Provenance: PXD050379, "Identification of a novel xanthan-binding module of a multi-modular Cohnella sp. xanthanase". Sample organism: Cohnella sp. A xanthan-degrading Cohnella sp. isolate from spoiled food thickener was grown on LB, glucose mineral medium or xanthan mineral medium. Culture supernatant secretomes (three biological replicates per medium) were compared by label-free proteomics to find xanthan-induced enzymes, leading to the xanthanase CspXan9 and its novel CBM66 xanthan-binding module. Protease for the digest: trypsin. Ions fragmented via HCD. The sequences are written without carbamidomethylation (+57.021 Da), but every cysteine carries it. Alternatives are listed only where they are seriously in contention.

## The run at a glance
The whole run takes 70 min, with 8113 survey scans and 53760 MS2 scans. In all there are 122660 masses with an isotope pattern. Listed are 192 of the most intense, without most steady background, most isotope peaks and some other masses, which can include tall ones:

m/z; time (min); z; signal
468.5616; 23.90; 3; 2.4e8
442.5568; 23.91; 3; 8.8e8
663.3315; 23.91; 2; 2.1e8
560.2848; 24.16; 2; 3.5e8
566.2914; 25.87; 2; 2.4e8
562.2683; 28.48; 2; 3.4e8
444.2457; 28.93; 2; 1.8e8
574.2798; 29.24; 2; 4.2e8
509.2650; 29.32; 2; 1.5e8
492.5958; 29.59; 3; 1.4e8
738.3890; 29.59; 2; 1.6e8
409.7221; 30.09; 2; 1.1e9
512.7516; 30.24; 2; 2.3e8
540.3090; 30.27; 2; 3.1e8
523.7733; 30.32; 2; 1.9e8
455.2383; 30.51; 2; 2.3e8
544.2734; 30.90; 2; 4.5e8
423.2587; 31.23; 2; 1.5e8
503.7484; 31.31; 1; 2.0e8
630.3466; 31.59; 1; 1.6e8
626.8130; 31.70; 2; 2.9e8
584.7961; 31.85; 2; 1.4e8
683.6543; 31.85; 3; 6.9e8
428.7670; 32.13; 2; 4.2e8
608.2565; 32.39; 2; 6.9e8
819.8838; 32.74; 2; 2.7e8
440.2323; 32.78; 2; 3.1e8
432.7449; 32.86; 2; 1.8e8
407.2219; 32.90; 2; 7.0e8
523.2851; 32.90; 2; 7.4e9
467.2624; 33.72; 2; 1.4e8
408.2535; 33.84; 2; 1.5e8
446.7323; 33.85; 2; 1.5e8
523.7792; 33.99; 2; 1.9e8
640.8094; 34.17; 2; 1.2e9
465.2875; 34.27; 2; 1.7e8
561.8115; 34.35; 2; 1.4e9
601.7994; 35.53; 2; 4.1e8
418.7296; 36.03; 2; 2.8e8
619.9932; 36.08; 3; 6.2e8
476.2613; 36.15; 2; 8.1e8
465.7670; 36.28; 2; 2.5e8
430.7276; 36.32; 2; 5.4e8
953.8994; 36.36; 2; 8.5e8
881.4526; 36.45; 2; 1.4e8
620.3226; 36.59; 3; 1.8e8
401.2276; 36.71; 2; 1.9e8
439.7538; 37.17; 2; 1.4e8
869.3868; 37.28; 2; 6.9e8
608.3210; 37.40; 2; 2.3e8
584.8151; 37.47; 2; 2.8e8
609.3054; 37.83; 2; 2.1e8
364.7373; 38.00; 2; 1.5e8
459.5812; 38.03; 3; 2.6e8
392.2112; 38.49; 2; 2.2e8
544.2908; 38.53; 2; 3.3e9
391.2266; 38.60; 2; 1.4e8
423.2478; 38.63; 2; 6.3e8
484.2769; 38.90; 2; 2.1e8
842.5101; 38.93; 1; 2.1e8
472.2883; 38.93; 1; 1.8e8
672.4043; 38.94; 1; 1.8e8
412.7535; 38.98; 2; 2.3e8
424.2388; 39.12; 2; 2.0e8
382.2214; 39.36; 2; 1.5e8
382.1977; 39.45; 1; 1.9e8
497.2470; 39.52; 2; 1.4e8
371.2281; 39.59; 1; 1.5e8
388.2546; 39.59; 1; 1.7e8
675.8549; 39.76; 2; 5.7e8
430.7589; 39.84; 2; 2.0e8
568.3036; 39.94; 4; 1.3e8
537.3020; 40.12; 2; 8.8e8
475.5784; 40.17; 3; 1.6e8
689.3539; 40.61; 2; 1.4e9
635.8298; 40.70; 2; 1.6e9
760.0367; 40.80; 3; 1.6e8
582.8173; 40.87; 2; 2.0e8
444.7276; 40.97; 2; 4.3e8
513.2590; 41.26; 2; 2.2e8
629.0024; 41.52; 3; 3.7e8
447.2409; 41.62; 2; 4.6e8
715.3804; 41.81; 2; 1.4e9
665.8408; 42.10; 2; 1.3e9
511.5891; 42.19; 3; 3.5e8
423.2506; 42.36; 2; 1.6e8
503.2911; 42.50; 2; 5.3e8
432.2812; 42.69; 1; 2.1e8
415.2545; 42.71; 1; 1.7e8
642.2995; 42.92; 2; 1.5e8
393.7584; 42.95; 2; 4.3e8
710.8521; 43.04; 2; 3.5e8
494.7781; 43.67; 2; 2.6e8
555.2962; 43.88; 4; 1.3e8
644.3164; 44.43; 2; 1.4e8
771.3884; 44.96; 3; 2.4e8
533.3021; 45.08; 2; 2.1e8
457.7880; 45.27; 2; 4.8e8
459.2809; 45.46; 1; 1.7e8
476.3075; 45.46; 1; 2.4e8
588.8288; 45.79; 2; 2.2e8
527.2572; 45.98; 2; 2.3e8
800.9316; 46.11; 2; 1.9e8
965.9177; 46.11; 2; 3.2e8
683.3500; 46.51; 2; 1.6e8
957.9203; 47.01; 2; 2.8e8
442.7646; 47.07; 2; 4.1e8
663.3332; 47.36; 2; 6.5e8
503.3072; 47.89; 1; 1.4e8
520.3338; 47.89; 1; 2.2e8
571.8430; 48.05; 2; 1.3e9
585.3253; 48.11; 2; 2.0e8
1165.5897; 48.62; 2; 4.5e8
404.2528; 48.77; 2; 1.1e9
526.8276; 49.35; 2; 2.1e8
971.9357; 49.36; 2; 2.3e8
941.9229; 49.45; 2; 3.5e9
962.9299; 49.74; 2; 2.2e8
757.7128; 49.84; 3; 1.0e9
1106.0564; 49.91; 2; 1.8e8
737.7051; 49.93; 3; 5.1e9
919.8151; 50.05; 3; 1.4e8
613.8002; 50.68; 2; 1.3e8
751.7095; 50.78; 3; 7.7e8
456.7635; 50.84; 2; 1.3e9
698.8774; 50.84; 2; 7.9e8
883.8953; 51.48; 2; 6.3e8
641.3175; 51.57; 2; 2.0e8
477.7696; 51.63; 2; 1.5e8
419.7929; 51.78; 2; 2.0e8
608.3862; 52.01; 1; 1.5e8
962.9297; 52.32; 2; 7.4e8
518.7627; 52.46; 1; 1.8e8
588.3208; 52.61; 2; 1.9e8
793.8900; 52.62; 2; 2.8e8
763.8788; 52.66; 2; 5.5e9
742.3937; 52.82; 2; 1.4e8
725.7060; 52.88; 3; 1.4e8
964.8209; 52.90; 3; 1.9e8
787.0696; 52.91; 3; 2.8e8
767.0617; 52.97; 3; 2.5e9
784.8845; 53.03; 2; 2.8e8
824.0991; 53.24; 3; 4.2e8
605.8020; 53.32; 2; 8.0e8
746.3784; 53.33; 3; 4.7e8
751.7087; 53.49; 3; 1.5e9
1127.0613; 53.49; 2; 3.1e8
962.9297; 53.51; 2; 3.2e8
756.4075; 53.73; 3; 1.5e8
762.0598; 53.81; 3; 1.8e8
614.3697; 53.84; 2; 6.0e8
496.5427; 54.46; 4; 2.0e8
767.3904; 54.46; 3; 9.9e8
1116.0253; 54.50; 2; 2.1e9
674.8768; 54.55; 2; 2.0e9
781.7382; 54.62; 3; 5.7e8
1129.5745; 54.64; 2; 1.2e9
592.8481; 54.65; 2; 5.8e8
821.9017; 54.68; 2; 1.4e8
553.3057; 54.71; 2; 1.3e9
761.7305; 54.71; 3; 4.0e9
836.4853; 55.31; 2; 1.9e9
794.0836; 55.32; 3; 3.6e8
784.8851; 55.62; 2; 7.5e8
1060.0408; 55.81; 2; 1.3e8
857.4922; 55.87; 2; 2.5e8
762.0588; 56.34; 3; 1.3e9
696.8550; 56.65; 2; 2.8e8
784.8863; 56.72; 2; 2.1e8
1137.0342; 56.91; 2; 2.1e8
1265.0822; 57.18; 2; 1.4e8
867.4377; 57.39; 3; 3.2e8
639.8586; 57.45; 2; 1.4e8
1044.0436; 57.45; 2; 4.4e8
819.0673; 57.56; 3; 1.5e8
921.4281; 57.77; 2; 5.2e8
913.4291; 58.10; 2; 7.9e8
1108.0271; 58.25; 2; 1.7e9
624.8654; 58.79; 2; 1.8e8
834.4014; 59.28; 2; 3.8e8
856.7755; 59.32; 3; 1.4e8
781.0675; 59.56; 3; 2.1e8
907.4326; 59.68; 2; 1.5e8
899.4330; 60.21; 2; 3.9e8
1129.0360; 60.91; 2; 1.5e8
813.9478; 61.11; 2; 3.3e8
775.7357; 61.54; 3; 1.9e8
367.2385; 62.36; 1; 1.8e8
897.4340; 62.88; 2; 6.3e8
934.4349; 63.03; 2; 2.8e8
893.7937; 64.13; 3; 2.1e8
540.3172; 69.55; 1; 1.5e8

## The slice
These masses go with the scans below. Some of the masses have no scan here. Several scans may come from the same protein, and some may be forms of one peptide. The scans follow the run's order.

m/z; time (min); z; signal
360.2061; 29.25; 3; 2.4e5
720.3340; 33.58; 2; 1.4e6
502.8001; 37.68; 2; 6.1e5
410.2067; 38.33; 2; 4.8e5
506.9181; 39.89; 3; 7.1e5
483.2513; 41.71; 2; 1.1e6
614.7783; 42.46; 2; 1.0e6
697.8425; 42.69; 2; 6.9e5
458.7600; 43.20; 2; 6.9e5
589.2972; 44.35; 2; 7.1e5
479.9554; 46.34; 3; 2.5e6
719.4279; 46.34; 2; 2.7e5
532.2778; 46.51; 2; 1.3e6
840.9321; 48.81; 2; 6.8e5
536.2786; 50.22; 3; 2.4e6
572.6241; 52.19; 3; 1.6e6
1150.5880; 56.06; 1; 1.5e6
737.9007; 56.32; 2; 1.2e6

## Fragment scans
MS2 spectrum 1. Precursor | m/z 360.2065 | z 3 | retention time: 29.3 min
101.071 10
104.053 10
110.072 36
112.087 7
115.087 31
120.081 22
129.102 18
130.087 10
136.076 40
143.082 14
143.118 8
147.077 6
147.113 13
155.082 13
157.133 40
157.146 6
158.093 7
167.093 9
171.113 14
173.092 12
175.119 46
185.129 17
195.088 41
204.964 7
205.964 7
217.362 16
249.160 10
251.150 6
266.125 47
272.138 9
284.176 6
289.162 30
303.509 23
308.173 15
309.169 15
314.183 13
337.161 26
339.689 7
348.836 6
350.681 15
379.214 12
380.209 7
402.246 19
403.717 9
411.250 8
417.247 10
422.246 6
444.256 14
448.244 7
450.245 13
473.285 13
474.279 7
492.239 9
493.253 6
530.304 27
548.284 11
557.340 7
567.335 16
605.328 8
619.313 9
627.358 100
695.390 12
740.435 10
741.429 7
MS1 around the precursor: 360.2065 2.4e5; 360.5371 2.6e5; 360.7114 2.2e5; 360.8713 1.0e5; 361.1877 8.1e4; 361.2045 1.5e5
Peptide call: AAGHIPGAINR picked at isotope +2, near certain, 99%
From: Sulfurtransferase (KB449_30275, A0ABT6TQY0, Cohnella hashimotonis)
Matched peaks:
immonium H 110.07
immonium R-NH3 112.09
a2 115.09
b2 143.08
y1-NH3 158.09
y1 175.12
internal AGH 266.13
y2-NH3 272.14
y2 289.16
internal GHI 308.17
a4 309.17
y6++ 314.18
b4 337.16
y3 402.25
b5 450.25
y4 473.29
y5 530.30
y6 627.36
y7 740.44

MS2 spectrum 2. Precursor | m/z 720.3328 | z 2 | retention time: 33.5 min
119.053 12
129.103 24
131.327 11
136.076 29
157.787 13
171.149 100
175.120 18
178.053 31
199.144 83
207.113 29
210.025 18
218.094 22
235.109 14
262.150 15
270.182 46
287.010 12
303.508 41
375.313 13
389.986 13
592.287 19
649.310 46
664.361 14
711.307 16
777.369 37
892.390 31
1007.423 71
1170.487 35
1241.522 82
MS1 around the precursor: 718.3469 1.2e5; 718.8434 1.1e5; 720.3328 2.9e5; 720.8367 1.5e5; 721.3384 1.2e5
Peptide call: VVAYDDQGGAMASR, near certain, 99%
From: Sulfurtransferase (KB449_30275, A0ABT6TQY0, Cohnella hashimotonis)
Matched peaks:
immonium Y 136.08
a2 171.15
y1 175.12
b2 199.14
internal AY-CO 207.11
internal AY 235.11
y2 262.15
b3 270.18
y6 592.29
y7 649.31
y8 777.37
y9 892.39
y10 1007.42
y11 1170.49
y12 1241.52

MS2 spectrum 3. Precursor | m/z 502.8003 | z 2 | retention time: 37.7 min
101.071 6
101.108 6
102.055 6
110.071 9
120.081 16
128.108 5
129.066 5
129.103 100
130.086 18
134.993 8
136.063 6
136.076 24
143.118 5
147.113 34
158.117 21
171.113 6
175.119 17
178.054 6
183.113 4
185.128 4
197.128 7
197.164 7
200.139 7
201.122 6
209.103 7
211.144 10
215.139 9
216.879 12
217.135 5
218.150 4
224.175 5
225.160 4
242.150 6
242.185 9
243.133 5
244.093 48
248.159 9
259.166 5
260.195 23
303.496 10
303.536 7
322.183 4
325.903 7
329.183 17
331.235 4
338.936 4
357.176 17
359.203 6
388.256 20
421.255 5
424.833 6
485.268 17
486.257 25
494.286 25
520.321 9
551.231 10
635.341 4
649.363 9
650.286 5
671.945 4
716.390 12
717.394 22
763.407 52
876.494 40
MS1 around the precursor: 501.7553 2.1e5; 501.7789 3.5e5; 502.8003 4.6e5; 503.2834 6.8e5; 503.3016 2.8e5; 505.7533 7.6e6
Peptide call: KLNEVVFR, near certain, 99%
From: 1,4-alpha-glucan branching enzyme GlgB (glgB, A0ABT6TER0, Cohnella hashimotonis)
Matched peaks:
a1 101.11
immonium E 102.06
immonium F 120.08
y1 175.12
b2-H2O 224.18
b2-NH3 225.16
b2 242.19
y2 322.18
internal LNE 357.18
y3 421.26
b4 485.27
p-NH3++ 494.29
y4 520.32
y5 649.36
y6 763.41
y7 876.49

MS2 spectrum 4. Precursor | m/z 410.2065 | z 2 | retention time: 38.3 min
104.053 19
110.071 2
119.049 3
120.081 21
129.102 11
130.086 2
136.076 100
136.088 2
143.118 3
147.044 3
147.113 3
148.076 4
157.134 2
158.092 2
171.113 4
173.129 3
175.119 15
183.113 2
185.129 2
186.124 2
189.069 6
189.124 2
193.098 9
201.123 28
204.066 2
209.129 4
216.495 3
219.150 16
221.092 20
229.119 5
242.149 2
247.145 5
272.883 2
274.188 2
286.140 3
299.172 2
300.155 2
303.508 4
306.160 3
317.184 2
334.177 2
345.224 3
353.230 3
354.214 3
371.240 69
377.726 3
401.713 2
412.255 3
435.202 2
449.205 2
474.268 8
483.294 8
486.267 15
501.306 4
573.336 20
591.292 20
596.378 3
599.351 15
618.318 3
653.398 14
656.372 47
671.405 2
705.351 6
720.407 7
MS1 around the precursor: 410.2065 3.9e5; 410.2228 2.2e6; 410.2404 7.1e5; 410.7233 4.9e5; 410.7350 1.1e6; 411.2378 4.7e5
Peptide call: DIGVEMR, toss-up, 60%
From: DNA gyrase subunit A (gyrA, A0ABT6TTE2, Cohnella hashimotonis), if the peptide is right
Matched peaks:
immonium M 104.05
y1-NH3 158.09
y1 175.12
a2 201.12
b2 229.12
b3 286.14
y2 306.16
y3 435.20
y5 591.29

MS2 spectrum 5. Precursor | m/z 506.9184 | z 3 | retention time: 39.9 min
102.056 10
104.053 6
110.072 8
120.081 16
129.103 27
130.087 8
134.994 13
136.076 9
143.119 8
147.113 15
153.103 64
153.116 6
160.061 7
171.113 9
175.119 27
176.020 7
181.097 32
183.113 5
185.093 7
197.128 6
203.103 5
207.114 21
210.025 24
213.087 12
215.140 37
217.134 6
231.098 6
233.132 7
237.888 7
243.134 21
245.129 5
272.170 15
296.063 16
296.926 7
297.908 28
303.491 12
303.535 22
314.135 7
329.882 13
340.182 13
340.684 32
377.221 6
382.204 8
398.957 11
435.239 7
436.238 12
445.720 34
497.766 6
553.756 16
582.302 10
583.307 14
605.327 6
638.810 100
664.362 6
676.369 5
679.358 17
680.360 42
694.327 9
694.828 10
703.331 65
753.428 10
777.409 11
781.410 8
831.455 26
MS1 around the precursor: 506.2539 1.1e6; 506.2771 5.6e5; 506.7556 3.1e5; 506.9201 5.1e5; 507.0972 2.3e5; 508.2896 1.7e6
Peptide call: IEGITDLRDESDR, very likely, 90%
From: DNA gyrase subunit A (gyrA, A0ABT6TTE2, Cohnella hashimotonis)
Matched peaks:
immonium E 102.06
y1 175.12
a2 215.14
b2 243.13
y7++ 445.72
y9++ 553.76
y11++ 638.81
y12-H2O++ 694.33
y12-H2O++ isotope 694.83
y12++ 703.33

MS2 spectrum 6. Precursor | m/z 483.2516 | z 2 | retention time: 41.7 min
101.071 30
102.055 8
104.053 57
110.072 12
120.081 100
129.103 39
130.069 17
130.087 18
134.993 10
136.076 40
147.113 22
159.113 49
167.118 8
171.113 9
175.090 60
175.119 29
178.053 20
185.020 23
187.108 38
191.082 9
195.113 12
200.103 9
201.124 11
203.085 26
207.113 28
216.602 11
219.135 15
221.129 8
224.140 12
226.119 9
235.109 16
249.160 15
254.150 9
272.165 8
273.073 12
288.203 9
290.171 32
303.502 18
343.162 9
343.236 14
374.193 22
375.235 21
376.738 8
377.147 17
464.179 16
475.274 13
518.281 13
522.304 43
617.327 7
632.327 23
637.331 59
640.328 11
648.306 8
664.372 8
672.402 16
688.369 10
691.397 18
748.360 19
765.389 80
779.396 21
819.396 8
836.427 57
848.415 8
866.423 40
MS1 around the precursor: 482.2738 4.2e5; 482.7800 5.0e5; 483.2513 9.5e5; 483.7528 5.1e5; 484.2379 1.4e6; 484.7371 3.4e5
Peptide call: QAQDFSLR picked at isotope +1, near certain, 99%
From: a variant or close relative of DNA gyrase subunit A (gyrA, A0ABT6TTE2, Cohnella hashimotonis)
Matched peaks:
a1 101.07
immonium F 120.08
y1 175.12
b2 200.10
y2 288.20
y6-H2O++ 374.19
y3 375.24
y4 522.30
y5 637.33
y6-NH3 748.36
y6 765.39
y7-NH3 819.40
y7 836.43

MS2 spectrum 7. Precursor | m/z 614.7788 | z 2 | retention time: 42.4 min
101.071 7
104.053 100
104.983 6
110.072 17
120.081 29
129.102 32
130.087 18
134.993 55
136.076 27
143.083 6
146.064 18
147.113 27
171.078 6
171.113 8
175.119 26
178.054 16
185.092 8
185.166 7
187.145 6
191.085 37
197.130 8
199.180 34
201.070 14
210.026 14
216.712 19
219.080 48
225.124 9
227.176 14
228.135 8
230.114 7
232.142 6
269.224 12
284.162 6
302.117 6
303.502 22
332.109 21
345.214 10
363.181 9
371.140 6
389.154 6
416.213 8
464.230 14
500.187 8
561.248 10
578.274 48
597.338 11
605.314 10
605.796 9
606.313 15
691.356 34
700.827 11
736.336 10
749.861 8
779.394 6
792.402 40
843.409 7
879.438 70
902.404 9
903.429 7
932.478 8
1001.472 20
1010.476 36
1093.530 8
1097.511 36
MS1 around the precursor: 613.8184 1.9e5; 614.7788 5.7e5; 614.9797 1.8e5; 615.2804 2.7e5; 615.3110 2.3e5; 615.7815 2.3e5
Peptide call: MSMSTINTMGR, near certain, 99%
From: DNA gyrase subunit A (gyrA, A0ABT6TTE2, Cohnella hashimotonis)
Matched peaks:
immonium M 104.05
y1 175.12
a2 191.09
b2-H2O 201.07
b2 219.08
internal IN 228.14
y2 232.14
b3-H2O 332.11
y3 363.18
internal STIN 416.21
y4 464.23
y5-NH3 561.25
y5 578.27
y6 691.36
y7 792.40
y8 879.44
y9 1010.48
y10 1097.51

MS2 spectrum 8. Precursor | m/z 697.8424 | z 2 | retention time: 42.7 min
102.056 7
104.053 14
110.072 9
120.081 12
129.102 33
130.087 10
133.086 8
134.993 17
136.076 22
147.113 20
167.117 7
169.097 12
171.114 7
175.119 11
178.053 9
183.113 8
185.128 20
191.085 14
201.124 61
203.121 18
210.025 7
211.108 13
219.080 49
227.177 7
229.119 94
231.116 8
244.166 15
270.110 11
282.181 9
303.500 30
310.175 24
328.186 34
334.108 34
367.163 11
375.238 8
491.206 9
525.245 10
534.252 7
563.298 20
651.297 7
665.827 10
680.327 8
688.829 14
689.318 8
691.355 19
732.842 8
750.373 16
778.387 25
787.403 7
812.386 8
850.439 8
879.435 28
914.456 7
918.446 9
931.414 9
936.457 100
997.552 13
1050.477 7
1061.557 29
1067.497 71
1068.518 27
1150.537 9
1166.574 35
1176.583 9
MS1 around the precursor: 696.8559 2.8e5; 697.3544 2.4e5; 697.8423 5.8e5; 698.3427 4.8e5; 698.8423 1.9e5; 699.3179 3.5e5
Peptide call: EVVMGTAQGM[Oxidation]SIR, near certain, 99%
From: DNA gyrase subunit A (gyrA, A0ABT6TTE2, Cohnella hashimotonis)
Matched peaks:
a1 102.06
immonium M 104.05
y1 175.12
a2 201.12
internal VM-CO 203.12
b2-H2O 211.11
b2 229.12
internal VM 231.12
b3-H2O 310.18
b3 328.19
y3 375.24
y10-H2O++ 525.25
y10++ 534.25
y7 778.39
y8 879.44
y9-H2O 918.45
y9 936.46
y10-NH3 1050.48
y10 1067.50
y11 1166.57

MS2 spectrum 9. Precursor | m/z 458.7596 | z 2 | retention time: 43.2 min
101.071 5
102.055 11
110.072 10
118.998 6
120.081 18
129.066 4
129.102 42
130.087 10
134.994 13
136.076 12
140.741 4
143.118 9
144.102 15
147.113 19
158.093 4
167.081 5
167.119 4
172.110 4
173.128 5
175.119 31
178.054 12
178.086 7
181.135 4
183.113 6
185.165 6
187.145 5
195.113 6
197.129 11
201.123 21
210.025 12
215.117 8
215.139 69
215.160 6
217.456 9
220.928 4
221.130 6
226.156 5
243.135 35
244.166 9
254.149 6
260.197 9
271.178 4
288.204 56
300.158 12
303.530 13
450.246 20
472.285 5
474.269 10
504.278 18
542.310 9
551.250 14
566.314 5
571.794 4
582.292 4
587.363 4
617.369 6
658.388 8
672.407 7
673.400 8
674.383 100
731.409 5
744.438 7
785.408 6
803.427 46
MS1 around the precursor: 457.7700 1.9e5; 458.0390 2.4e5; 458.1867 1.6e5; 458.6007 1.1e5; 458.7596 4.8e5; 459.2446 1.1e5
Peptide call: IEGITDLR, near certain, 99%
From: DNA gyrase subunit A (gyrA, A0ABT6TTE2, Cohnella hashimotonis)
Matched peaks:
immonium E 102.06
y1-NH3 158.09
y1 175.12
a2 215.14
b2 243.14
y2-NH3 271.18
y2 288.20
b3 300.16
p-NH3++ 450.25
y4 504.28
y5 617.37
y6 674.38
y7 803.43

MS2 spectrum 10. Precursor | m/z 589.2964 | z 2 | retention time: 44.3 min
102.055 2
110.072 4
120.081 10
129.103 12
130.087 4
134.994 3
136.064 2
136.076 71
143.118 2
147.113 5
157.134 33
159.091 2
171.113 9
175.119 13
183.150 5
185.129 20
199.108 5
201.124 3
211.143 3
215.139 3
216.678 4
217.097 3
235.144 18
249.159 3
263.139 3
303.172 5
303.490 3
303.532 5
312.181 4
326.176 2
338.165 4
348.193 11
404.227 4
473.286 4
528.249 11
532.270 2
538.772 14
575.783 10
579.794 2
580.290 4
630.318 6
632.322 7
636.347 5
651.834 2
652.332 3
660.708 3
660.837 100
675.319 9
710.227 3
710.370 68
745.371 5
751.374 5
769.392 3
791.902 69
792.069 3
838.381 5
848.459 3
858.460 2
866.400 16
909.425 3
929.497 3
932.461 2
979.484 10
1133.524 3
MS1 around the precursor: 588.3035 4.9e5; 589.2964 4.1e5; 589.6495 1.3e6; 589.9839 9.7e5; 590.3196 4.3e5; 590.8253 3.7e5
Peptide call: TPLDDYANIR, near certain, 99%
From: DNA gyrase subunit A (gyrA, A0ABT6TTE2, Cohnella hashimotonis)
Matched peaks:
immonium Y 136.08
a2 171.11
y1 175.12
b2 199.11
y4 473.29
y9++ 538.77
p-H2O++ 580.29
y5 636.35
y6 751.37
y7 866.40
y8 979.48
Probable second peptide in the scan: SGLTKEEIAYFSEHR (3+), giving y4 528.25, y5 675.32, b7 745.37, y6 838.38, b8 858.46, y7 909.43, b9 929.50

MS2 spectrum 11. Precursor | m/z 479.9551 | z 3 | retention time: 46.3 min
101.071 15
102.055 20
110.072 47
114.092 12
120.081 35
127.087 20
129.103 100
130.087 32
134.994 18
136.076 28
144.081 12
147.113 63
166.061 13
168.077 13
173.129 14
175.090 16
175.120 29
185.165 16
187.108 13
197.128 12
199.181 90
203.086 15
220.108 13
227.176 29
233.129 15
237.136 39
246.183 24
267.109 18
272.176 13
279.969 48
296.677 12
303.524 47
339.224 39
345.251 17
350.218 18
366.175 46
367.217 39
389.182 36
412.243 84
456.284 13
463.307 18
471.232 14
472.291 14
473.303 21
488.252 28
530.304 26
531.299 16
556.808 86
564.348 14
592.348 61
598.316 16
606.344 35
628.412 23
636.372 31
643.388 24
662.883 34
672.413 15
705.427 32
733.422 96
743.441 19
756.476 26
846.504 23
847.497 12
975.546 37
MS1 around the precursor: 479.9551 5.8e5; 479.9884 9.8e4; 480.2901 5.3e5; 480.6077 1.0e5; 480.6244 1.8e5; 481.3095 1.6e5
Peptide call: IIVHELPYQVVK, near certain, 99%
From: DNA gyrase subunit A (gyrA, A0ABT6TTE2, Cohnella hashimotonis)
Matched peaks:
immonium Q 101.07
immonium E 102.06
immonium H 110.07
y1-H2O 129.10
y1-NH3 130.09
immonium Y 136.08
y1 147.11
y3++ 173.13
a2 199.18
b2 227.18
internal VH 237.14
y2 246.18
internal HE 267.11
b5++ 296.68
y3 345.25
internal IVH 350.22
internal VHE 366.18
y6++ 367.22
internal PYQ 389.18
y4-NH3 456.28
b4 463.31
y4 473.30
internal PYQV 488.25
y9++ 556.81
a5 564.35
b5 592.35
y10++ 606.34
y5 636.37
y11++ 662.88
b6 705.43
y6 733.42
y7 846.50
y8 975.55

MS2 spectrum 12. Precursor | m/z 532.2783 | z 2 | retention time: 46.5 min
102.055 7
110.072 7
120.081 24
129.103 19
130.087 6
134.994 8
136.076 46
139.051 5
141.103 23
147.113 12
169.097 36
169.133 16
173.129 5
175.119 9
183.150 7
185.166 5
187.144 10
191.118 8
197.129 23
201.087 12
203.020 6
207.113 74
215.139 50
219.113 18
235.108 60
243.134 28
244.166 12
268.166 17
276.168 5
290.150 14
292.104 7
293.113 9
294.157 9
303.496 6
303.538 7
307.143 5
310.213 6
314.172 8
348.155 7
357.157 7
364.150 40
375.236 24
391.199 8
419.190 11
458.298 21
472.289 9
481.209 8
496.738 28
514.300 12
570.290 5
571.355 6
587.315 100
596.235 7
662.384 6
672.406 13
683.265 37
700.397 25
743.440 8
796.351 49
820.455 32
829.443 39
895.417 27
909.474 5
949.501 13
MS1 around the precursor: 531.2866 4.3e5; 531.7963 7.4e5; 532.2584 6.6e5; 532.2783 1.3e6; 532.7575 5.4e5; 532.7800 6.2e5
Peptide call: AYEIPDLSR, very likely, 95%
From: DNA gyrase subunit A (gyrA, A0ABT6TTE2, Cohnella hashimotonis)
Matched peaks:
immonium E 102.06
immonium Y 136.08
y1 175.12
a2 207.11
b2 235.11
b3 364.15
y3 375.24
y5-NH3 570.29
y5 587.32
y6 700.40
y7 829.44

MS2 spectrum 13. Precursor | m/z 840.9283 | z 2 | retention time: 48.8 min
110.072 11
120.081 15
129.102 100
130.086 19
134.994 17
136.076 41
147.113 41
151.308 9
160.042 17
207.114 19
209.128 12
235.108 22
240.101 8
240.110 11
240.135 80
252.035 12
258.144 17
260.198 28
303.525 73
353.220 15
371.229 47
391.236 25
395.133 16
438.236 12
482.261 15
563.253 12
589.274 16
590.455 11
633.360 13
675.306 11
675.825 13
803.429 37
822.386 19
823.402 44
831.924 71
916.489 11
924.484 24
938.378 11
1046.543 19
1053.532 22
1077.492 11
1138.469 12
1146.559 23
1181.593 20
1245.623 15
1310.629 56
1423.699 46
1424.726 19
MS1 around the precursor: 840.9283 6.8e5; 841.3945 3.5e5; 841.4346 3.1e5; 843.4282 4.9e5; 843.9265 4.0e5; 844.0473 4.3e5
Peptide call: none found

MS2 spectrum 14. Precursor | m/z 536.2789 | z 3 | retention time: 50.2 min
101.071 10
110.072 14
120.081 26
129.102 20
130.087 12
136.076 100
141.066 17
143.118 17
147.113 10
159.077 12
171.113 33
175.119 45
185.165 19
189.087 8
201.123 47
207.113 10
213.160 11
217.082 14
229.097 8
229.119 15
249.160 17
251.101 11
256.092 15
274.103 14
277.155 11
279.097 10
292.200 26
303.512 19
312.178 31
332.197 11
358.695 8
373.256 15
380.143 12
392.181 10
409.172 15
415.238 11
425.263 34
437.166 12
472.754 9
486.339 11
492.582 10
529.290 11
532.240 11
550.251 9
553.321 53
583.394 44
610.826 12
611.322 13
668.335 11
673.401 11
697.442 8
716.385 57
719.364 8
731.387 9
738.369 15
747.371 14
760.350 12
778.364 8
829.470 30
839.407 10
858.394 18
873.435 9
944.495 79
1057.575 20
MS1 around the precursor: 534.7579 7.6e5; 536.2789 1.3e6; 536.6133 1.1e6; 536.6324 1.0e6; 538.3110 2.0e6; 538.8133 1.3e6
Peptide call: LGTDYIDLYQIHR, near certain, 99%
From: Aldo/keto reductase (KB449_32125, A0ABT6TS00, Cohnella hashimotonis)
Matched peaks:
immonium Q 101.07
immonium H 110.07
immonium Y 136.08
internal GT-H2O 141.07
a2 143.12
internal GT 159.08
b2 171.11
y1 175.12
internal TD-CO 189.09
internal ID-CO 201.12
internal TD 217.08
internal ID 229.12
internal YI-CO 249.16
internal DY-CO 251.10
internal GTD-H2O 256.09
internal GTD 274.10
internal YI 277.16
internal DY 279.10
y2 312.18
y5++ 358.70
internal TDY 380.14
internal DYI 392.18
y6++ 415.24
y3 425.26
internal GTDY 437.17
y7++ 472.75
y8++ 529.29
b5-H2O 532.24
b5 550.25
y4 553.32
y9++ 610.83
y10++ 668.34
y5 716.39
y12-H2O++ 738.37
y12++ 747.37
b7-H2O 760.35
b7 778.36
y6 829.47
b8-H2O 873.44
y7 944.50
y8 1057.58

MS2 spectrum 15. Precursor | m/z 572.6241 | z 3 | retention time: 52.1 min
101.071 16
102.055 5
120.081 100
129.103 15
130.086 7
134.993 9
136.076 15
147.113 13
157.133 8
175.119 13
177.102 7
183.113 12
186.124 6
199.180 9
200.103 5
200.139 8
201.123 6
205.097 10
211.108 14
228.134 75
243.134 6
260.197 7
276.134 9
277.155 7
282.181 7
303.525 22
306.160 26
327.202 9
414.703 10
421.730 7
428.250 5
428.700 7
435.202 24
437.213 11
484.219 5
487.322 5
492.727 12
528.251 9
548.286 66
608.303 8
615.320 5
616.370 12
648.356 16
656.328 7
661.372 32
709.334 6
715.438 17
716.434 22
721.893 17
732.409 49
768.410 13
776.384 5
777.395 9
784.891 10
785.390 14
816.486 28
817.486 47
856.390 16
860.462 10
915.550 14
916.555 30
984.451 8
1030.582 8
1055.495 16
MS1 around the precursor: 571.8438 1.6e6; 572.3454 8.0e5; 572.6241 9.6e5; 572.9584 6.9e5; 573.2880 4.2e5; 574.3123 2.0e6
Peptide call: FGLSHDQAQAILEMR, near certain, 99%
From: DNA gyrase subunit A (gyrA, A0ABT6TTE2, Cohnella hashimotonis)
Matched peaks:
immonium Q 101.07
immonium E 102.06
immonium F 120.08
y1 175.12
a2 177.10
internal LS-H2O 183.11
internal QA 200.10
internal LS 201.12
b2 205.10
internal LE 243.13
y2 306.16
y7-H2O++ 421.73
b8++ 428.70
y3 435.20
b9-NH3++ 484.22
b9++ 492.73
b10++ 528.25
y4 548.29
y11++ 656.33
y5 661.37
y6 732.41
y14-NH3++ 776.38
y14++ 784.89
y14++ isotope 785.39
b8 856.39
y7 860.46
b9 984.45
b10 1055.50
Probable second peptide in the scan: LNVTVEQVIK (2+), giving y1 147.11, b2 228.13, y2 260.20, b3 327.20, b4 428.25, y4 487.32, y5 616.37, y6 715.44, y7 816.49, y8 915.55

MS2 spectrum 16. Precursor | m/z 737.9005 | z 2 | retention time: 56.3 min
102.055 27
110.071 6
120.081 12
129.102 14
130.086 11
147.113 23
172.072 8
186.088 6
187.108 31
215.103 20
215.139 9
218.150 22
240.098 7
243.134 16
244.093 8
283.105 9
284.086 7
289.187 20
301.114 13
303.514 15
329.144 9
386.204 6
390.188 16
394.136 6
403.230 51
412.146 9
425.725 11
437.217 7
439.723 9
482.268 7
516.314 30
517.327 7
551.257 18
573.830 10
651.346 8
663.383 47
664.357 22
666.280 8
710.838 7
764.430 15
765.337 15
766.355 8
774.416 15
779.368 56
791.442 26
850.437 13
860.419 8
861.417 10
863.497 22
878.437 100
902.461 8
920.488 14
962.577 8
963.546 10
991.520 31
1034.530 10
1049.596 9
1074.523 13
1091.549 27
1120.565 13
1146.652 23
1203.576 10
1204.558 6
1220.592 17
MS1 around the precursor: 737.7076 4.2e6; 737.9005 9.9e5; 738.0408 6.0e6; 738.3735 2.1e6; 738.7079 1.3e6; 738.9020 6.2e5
Peptide call: DVNPSVVLNNLYK, near certain, 99%
From: DNA gyrase subunit A (gyrA, A0ABT6TTE2, Cohnella hashimotonis)
Matched peaks:
y1-H2O 129.10
y1-NH3 130.09
y1 147.11
a2 187.11
b2 215.10
b3 329.14
y10++ 573.83
y5 651.35
y6 764.43
y7 863.50
b9-H2O 920.49
b10-H2O 1034.53
y9 1049.60
y10 1146.65
Probable second peptide in the scan: LGEHNIDVLEGNEQFINAAK (3+), giving y2 218.15, y3 289.19, y4 403.23, b4 437.22, y5 516.31, b5 551.26, y6 663.38, b7 779.37, y7 791.44, b8 878.44, b9 991.52, y10 1091.55, b10 1120.57, y11 1220.59

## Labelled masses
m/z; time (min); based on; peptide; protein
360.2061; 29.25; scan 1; AAGHIPGAINR picked at isotope +2; Sulfurtransferase (A0ABT6TQY0)
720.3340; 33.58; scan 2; VVAYDDQGGAMASR; Sulfurtransferase (A0ABT6TQY0)
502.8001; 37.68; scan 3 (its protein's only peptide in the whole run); KLNEVVFR; glgB (rests on one peptide)
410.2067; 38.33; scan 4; DIGVEMR (uncertain); gyrA, if the peptide is right
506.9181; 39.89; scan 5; IEGITDLRDESDR; gyrA
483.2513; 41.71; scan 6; QAQDFSLR picked at isotope +1; a variant or close relative of gyrA
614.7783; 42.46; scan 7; MSMSTINTMGR; gyrA
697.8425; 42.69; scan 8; EVVMGTAQGM[Oxidation]SIR; gyrA
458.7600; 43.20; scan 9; IEGITDLR; gyrA
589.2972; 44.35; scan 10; TPLDDYANIR; gyrA
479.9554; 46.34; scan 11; IIVHELPYQVVK; gyrA
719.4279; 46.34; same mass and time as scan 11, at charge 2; IIVHELPYQVVK; gyrA
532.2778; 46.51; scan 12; AYEIPDLSR; gyrA
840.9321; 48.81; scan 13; unknown; -
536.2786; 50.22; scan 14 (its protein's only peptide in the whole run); LGTDYIDLYQIHR; Aldo/keto reductase (A0ABT6TS00) (rests on one peptide)
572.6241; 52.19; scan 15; FGLSHDQAQAILEMR; gyrA
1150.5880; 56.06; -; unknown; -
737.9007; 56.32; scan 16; DVNPSVVLNNLYK; gyrA

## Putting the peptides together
- Scans 1 and 2: 2 peptides of Sulfurtransferase (KB449_30275, A0ABT6TQY0, Cohnella hashimotonis). These scans cover residues 93-106 and 193-203 of its 288 residues.
- Scans 5, 6, 7, 8, 9, 10, 11, 12, 15 and 16: 10 peptides of DNA gyrase subunit A (gyrA, A0ABT6TTE2, Cohnella hashimotonis) or of its close relatives. Scan 4 may belong here too.